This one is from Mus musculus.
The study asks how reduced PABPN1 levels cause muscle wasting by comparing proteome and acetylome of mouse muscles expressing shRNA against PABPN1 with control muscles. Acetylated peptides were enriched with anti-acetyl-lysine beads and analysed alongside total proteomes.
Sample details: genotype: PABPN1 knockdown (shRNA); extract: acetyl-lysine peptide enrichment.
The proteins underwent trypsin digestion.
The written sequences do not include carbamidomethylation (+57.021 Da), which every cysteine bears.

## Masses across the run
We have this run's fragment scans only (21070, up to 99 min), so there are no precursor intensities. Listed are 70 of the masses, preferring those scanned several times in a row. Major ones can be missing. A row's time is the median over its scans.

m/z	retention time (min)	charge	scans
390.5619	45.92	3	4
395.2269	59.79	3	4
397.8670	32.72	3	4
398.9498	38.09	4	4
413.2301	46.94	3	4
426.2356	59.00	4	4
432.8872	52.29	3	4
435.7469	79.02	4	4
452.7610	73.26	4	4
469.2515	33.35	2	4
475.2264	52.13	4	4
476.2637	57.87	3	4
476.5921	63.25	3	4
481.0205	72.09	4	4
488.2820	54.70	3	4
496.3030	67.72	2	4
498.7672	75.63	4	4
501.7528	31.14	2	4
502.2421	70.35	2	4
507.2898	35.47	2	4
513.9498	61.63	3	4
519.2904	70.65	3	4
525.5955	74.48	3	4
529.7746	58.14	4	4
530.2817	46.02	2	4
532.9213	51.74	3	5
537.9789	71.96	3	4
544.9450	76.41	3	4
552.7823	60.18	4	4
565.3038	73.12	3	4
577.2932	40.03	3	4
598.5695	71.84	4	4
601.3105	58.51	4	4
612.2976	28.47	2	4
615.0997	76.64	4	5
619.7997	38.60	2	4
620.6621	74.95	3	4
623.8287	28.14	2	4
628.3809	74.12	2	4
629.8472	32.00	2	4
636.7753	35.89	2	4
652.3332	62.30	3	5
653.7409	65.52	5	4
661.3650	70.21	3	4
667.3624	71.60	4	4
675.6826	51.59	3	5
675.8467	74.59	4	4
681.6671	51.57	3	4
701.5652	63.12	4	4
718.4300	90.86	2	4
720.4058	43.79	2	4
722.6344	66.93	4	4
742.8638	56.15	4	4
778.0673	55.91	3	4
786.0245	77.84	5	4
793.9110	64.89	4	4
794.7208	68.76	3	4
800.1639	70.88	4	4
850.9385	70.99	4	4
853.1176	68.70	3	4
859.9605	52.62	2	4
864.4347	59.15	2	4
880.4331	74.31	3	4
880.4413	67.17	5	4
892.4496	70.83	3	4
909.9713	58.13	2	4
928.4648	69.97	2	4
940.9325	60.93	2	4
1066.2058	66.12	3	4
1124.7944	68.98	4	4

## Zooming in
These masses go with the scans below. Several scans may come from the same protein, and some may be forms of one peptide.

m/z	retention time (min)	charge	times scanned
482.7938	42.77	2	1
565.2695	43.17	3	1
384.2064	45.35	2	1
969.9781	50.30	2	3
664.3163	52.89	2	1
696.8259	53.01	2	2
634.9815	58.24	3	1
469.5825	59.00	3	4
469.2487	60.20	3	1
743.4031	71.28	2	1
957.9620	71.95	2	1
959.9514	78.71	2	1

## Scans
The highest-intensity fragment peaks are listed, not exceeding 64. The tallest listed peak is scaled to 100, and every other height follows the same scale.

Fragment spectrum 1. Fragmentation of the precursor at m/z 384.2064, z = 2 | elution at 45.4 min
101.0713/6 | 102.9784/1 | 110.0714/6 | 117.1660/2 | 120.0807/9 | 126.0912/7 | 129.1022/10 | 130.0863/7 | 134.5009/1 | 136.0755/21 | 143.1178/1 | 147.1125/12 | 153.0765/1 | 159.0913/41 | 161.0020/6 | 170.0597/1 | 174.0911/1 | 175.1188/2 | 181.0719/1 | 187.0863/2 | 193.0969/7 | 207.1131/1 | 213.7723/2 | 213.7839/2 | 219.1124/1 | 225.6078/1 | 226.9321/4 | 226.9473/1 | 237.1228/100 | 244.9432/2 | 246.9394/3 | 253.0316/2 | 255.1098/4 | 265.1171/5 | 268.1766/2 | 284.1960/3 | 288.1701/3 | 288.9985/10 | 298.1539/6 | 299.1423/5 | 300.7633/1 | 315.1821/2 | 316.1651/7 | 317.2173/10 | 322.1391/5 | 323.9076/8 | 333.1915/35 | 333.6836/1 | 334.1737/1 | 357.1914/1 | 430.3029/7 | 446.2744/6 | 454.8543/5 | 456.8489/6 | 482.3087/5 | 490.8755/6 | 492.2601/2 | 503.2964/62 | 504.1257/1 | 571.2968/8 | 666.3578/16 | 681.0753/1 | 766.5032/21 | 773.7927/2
What each peak is: a2 (237.12); y5 (503.30); y3 (333.19); imm. Y (136.08); y6 (666.36); y3-NH3 (316.17); y4 (446.27); b2 (265.12); b3 (322.14); y1 (175.12); y3-H2O (315.18); y6++ (333.68)
ID: TYGLGTR (probable)
Protein: Leucine--tRNA ligase, cytoplasmic (Lars1, Q8BMJ2)

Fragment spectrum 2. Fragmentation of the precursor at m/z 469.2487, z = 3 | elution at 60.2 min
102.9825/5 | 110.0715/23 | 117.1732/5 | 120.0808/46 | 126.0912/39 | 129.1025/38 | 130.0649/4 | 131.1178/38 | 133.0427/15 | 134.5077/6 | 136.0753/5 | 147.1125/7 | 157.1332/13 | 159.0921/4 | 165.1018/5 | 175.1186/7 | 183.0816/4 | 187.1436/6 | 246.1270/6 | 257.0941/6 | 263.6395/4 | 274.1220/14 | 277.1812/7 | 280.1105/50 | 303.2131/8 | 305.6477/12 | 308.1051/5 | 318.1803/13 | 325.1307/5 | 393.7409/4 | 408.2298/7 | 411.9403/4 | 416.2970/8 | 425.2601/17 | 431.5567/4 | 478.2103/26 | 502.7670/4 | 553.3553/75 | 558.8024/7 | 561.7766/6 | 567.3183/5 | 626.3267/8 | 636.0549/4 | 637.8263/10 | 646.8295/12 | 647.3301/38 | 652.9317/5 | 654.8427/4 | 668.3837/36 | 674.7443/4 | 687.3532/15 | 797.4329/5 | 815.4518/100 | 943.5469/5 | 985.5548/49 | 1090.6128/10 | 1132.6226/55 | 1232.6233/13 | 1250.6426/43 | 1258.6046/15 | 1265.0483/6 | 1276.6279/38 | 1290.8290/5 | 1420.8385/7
What each peak is: y6 (815.45); y4 (553.36); y8 (1132.62); internal CF-CO (280.11); y7 (985.55); imm. F (120.08); imm. K(ac)-NH3 (126.09); y1-H2O (129.10); y5 (668.38); internal CFK[+42.0106] (478.21); imm. H (110.07); imm. C(cam) (133.04); b2 (274.12); internal FK[+42.0106] (318.18); y9++ (646.83); y9-H2O++ (637.83); y3 (416.30); y2 (303.21); y6++ (408.23); y1 (147.11); y4++ (277.18); a2 (246.13); y6-H2O (797.43); internal CF (308.11); y9+++ (431.56)
ID: ICFK[+42.0106]FDHLRK (secure)
Protein: F-actin-capping protein subunit alpha-2 (Capza2, P47754)

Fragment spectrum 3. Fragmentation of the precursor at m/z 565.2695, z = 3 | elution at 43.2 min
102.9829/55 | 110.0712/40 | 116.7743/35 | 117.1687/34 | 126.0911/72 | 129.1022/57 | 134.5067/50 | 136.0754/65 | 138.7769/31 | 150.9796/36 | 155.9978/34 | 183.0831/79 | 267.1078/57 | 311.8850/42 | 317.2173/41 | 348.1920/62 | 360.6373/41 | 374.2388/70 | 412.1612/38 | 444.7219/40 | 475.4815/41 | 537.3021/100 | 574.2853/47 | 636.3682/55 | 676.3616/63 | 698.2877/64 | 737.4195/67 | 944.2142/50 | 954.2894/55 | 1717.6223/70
What each peak is: y4 (537.30); imm. K(ac)-NH3 (126.09); y3 (374.24); y6 (737.42); imm. Y (136.08); b6 (698.29); b2 (267.11); y1-H2O (129.10); y5 (636.37); y2 (317.22); imm. H (110.07); b3-H2O (412.16)
ID: EHYPNGVCTVYGK[+42.0106]K (probable)
Protein: F-actin-capping protein subunit alpha-2 (Capza2, P47754)

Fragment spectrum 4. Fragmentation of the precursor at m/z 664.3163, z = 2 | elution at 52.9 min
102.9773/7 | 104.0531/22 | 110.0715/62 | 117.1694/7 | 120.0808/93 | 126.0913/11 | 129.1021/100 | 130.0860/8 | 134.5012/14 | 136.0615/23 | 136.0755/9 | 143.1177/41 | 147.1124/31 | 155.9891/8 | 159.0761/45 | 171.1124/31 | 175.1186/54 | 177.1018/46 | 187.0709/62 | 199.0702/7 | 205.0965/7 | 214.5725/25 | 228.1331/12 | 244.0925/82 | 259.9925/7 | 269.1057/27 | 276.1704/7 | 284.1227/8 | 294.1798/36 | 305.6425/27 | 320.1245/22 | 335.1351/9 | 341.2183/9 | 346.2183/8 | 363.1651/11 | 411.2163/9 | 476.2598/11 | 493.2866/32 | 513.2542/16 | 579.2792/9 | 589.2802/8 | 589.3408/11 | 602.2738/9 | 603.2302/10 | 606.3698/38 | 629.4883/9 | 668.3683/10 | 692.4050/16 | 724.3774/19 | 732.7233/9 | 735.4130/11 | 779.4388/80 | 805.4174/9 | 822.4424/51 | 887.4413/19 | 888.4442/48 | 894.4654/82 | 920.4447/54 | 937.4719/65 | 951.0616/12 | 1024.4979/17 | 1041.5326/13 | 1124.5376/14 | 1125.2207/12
What each peak is: imm. F (120.08); b3 (244.09); y7 (937.47); b2 (187.07); y7-NH3 (920.44); y1 (175.12); y6 (822.44); a2 (159.08); y4 (606.37); y3 (493.29); internal GFD (320.12); y9-NH3 (1124.54); y4-NH3 (589.34); y5 (735.41); y3-NH3 (476.26); y6-NH3 (805.42); y2 (346.22)
ID: DAGFDSEIFK[+43.0058]R (probable)
Protein: Myomesin-3 (Myom3, A2ABU4)

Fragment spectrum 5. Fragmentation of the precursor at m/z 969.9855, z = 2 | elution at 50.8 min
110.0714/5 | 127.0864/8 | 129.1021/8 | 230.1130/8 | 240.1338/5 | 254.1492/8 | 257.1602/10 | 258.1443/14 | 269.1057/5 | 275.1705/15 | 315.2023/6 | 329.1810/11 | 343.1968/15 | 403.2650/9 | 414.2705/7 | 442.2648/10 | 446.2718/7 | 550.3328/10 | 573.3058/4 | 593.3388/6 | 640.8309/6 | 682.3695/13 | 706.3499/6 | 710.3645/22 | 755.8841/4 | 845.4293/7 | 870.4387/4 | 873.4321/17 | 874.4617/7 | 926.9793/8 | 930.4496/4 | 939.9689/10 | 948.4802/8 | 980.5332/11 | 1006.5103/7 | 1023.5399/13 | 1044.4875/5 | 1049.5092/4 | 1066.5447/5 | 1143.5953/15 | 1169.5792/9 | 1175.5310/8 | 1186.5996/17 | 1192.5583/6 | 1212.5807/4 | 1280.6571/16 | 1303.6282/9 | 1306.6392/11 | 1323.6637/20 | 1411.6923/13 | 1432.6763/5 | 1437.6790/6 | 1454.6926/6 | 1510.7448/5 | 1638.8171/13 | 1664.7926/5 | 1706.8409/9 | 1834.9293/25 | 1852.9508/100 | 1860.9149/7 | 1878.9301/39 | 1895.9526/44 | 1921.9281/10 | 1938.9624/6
What each peak is: none made
ID: unidentified

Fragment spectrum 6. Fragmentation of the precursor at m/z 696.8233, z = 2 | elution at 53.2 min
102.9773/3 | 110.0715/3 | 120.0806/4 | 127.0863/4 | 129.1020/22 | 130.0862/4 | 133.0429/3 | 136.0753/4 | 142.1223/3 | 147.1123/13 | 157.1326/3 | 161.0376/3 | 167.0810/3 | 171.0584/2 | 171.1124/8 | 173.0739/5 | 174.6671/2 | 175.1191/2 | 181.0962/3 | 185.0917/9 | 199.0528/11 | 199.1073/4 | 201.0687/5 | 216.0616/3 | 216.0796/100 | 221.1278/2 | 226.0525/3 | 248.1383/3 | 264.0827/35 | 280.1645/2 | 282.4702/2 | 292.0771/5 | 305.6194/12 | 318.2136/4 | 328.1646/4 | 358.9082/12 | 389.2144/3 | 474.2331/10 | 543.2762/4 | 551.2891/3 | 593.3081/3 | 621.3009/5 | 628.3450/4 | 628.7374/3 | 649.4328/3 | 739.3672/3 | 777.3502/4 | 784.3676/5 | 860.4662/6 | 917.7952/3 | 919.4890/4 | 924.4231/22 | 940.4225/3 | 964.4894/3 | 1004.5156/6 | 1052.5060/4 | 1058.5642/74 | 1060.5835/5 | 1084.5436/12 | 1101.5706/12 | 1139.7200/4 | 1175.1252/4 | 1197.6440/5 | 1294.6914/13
What each peak is: a2 (264.08); y1-H2O (129.10); y1 (147.11); y8 (1101.57); y8-NH3 (1084.54); internal PTFQ (474.23); y7 (1004.52); b2 (292.08); internal PTFQF (621.30); internal PTFQFY (784.37); y1-NH3 (130.09); y2 (318.21); imm. Y (136.08); imm. F (120.08); y4 (628.35); y8++ (551.29); a1 (133.04)
ID: CMPTFQFYK[+43.0058]K (favoured)
Protein: Thioredoxin (Txn, P10639), if the peptide is right

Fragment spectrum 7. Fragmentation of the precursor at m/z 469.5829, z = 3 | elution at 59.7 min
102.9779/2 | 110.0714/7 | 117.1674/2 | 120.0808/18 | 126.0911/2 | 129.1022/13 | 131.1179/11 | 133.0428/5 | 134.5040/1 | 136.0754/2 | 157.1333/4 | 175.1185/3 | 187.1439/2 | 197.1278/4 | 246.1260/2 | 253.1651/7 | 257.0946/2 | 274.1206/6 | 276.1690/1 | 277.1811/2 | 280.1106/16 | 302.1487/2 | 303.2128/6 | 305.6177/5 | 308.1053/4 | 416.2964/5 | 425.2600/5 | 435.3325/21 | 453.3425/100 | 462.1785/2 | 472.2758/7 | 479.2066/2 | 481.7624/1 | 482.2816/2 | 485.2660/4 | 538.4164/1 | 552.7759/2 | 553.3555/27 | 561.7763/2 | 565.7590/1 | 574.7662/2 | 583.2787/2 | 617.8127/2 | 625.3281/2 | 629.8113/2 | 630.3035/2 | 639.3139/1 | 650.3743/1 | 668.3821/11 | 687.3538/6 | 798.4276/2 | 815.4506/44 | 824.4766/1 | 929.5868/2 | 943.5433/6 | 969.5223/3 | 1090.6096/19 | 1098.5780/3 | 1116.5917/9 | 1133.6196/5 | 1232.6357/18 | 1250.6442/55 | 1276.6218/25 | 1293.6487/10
What each peak is: none made
ID: unassigned

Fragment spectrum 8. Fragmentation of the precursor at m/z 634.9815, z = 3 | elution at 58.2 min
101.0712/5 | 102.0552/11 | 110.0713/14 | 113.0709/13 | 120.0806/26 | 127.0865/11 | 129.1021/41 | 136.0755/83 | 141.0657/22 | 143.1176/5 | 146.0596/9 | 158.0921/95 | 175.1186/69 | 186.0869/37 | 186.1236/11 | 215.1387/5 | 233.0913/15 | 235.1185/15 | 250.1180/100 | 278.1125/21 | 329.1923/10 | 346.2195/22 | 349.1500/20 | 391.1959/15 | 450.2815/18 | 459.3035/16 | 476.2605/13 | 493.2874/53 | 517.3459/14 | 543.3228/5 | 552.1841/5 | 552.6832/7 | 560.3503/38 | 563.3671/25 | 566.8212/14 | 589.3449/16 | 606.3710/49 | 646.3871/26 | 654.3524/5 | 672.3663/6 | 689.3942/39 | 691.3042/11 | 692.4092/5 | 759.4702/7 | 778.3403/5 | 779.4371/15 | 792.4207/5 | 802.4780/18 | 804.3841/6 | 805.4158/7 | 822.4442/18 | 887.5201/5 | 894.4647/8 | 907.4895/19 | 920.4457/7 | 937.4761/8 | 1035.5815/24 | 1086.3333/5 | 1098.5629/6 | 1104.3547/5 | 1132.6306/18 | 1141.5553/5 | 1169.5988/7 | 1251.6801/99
What each peak is: a2 (250.12); y1-NH3 (158.09); imm. Y (136.08); y1 (175.12); imm. F (120.08); y4 (563.37); b2 (278.11); y3 (450.28); y6 (779.44); b3 (391.20); imm. E (102.06); y7 (894.46); y10 (1169.60); b7 (804.38); y9 (1098.56); imm. K(ac) (143.12); y5 (692.41)
ID: NYLGK[+42.0106]DAGFDSEIFKR at M+1 (secure)
Protein: Myomesin-3 (Myom3, A2ABU4)

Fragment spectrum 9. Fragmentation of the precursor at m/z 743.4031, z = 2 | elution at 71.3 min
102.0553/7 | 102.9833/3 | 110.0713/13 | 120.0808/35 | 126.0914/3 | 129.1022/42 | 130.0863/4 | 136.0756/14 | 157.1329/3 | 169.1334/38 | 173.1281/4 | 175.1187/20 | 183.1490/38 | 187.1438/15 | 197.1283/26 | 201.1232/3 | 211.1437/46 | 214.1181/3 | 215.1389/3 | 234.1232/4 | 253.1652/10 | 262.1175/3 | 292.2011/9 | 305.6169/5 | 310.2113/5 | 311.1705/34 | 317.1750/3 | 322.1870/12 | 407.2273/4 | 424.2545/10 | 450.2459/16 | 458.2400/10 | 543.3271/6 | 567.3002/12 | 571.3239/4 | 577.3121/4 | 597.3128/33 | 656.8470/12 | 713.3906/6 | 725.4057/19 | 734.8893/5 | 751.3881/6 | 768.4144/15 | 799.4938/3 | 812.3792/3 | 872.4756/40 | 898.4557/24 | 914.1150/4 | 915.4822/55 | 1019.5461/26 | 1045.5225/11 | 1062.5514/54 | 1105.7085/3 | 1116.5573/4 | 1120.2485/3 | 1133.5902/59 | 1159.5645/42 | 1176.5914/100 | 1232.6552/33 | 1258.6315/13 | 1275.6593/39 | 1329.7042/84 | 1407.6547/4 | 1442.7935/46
What each peak is: y8 (1176.59); y6 (915.48); y7 (1062.55); b2 (211.14); y8-NH3 (1159.56); y9 (1275.66); internal PV-CO (169.13); a2 (183.15); imm. F (120.08); internal PVN (311.17); y4 (597.31); internal PV (197.13); y6-NH3 (898.46); y1 (175.12); y3 (450.25); y5 (768.41); y9-NH3 (1258.63); y2 (322.19); y7-NH3 (1045.52); y6++ (458.24); b4 (424.25); b3-H2O (292.20); a5 (543.33); y5-NH3 (751.39); b3 (310.21); prec-NH3++ (734.89); internal NF-CO (234.12); b5 (571.32); b4-NH3 (407.23); internal NF (262.12); internal VN (214.12)
ID: LPVNFFK[+43.0058]FQFR (probable)
Protein: C->U-editing enzyme APOBEC-2 (Apobec2, Q9WV35)

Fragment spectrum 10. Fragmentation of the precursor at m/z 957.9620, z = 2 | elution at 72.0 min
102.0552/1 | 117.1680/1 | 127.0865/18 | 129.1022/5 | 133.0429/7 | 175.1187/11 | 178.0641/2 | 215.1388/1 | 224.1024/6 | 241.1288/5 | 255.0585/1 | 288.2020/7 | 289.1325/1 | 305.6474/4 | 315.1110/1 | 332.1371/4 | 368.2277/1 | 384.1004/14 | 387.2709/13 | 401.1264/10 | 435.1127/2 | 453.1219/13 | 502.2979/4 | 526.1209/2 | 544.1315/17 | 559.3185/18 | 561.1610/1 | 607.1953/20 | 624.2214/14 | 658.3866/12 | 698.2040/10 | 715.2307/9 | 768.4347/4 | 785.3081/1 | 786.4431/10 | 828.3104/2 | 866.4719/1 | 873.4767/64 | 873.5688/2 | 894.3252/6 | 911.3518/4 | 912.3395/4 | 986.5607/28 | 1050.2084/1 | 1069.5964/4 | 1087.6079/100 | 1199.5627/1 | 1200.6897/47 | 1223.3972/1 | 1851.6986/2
What each peak is: none made
ID: none found

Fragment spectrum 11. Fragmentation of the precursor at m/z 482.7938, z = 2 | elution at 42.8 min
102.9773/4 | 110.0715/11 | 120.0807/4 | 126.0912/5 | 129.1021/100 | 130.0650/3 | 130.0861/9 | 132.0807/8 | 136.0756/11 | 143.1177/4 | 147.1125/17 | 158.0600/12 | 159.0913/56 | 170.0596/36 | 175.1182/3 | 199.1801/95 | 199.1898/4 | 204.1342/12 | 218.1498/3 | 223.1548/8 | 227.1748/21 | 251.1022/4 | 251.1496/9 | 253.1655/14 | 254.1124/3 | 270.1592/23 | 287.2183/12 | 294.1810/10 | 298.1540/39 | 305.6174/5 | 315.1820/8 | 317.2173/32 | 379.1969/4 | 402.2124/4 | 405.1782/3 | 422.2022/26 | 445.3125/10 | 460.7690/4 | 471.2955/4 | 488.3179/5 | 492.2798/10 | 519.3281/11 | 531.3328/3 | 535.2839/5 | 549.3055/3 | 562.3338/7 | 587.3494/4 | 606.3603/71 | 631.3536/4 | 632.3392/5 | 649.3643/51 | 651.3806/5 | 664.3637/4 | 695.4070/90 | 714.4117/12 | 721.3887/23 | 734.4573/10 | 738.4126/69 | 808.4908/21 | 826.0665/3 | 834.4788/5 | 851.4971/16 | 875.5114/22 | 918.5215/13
What each peak is: y1-H2O (129.10); a2 (199.18); y6 (738.41); y3 (317.22); internal SYK[+43.0058] (422.20); y6-NH3 (721.39); b2 (227.17); y1 (147.11); y7 (851.50); y2 (204.13); imm. Y (136.08); y1-NH3 (130.09); y4 (488.32); internal LSYK[+43.0058] (535.28); y5 (651.38); y4-NH3 (471.30)
ID: ILSYK[+43.0058]IGK (probable)
Protein: F-actin-capping protein subunit alpha-2 (Capza2, P47754) (or a close relative)

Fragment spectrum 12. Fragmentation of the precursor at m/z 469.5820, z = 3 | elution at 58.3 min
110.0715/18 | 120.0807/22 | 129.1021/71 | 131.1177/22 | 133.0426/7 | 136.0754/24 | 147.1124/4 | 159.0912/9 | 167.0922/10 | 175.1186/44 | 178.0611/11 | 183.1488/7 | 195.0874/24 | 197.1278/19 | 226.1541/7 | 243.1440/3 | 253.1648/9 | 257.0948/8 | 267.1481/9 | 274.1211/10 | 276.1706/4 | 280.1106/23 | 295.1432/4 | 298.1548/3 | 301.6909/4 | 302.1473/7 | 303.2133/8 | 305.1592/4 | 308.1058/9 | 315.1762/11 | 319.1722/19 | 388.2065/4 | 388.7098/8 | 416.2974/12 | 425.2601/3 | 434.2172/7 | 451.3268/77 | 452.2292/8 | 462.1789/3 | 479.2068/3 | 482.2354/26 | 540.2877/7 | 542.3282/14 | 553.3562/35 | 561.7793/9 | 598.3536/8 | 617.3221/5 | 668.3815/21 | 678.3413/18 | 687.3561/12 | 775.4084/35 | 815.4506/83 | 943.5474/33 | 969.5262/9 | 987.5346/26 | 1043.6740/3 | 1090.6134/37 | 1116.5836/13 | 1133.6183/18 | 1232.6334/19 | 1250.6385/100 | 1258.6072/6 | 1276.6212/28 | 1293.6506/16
What each peak is: y6 (815.45); y1-H2O (129.10); y4 (553.36); imm. F (120.08); y5 (668.38); imm. H (110.07); y3 (416.30); b2 (274.12); y2 (303.21); imm. C(cam) (133.04); y1 (147.11)
ID: ICFK[+42.0106]FDHLRK at M+1 (secure)
Protein: F-actin-capping protein subunit alpha-2 (Capza2, P47754)

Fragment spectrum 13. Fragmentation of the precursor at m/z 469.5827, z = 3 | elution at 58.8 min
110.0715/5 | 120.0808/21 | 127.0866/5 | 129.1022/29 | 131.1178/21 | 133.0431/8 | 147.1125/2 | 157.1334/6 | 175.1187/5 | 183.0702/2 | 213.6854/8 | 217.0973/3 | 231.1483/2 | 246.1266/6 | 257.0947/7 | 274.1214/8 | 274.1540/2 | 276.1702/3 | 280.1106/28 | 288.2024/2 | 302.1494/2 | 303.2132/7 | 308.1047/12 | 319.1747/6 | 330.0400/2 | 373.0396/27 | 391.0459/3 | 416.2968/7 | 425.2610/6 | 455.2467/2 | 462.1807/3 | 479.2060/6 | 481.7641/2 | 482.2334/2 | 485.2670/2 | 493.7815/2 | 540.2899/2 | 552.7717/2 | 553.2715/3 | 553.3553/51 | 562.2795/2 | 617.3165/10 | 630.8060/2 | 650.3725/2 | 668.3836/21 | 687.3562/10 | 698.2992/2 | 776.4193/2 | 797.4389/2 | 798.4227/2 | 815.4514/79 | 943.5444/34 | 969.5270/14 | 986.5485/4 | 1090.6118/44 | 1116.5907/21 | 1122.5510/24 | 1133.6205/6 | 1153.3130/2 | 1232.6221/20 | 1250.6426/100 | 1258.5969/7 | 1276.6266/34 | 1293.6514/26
Compared with scan 2, this peptide measures about 1.00 Da heavier. Shared peaks include that scan's b2, y1, y2, y3, y4, y5 and y6. Moved by the same mass: that scan's y7 to 986.55, y8 to 1133.62.
What each peak is: y6 (815.45); y4 (553.36); y9-NH3 (1276.63); y1-H2O (129.10); internal CF-CO (280.11); y9 (1293.65); y5 (668.38); y8-NH3 (1116.59); imm. F (120.08); y7-NH3 (969.53); internal CF (308.10); imm. C(cam) (133.04); b2 (274.12); y3 (416.30); y2 (303.21); y8 (1133.62); internal CFK[+43.0058] (479.21); a2 (246.13); internal FK[+43.0058] (319.17); imm. H (110.07); y7 (986.55); y1 (147.11); y6-H2O (797.44); y7-NH3++ (485.27); b8++ (552.77); y6-NH3 (798.42); y5-H2O (650.37); y7++ (493.78)
ID: ICFK[+43.0058]FDHLRK (probable)
Protein: F-actin-capping protein subunit alpha-2 (Capza2, P47754)

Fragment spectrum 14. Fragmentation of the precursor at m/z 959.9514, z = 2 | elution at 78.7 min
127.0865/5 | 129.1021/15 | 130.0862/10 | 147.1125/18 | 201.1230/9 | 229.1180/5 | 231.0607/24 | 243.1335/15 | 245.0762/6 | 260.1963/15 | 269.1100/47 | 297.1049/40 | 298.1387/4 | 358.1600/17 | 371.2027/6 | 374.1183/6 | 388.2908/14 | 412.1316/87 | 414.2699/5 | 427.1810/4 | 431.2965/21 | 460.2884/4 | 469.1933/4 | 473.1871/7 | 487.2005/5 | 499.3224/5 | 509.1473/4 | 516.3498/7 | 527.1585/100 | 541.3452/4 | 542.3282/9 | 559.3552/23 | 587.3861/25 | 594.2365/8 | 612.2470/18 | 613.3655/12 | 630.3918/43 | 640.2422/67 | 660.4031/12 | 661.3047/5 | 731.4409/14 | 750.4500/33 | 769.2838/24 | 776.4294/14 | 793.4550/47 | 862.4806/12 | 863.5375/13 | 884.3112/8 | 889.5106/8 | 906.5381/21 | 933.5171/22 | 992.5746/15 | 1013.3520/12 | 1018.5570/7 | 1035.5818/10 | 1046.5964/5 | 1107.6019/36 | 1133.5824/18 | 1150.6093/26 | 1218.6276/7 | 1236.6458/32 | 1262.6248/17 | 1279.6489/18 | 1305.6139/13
What each peak is: none made
ID: none found

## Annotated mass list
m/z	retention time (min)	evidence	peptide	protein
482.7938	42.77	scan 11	ILSYK[+43.0058]IGK	Capza2 (or a close relative)
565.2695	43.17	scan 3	EHYPNGVCTVYGK[+42.0106]K	Capza2
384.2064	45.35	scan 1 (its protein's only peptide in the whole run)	TYGLGTR	Lars1 (rests on one peptide)
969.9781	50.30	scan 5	unknown	-
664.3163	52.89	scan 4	DAGFDSEIFK[+43.0058]R	Myom3
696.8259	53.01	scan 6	CMPTFQFYK[+43.0058]K (uncertain)	Txn, if the peptide is right
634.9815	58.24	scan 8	NYLGK[+42.0106]DAGFDSEIFKR at M+1	Myom3
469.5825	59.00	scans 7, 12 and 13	ICFK[+42.0106]FDHLRK at M+1	Capza2
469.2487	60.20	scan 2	ICFK[+42.0106]FDHLRK	Capza2
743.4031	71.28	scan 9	LPVNFFK[+43.0058]FQFR	Apobec2
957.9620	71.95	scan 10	unknown	-
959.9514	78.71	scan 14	unknown	-

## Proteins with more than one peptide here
- Scans 2, 3, 11, 12 and 13: 3 peptides of F-actin-capping protein subunit alpha-2 (Capza2, P47754). These scans cover residues 94-103, 134-147 and 274-281 of its 286 residues. 1 of the peptides could also come from a close relative.
- Scans 4 and 8: 2 peptides of Myomesin-3 (Myom3, A2ABU4). These scans cover residues 249-264 of its 1439 residues.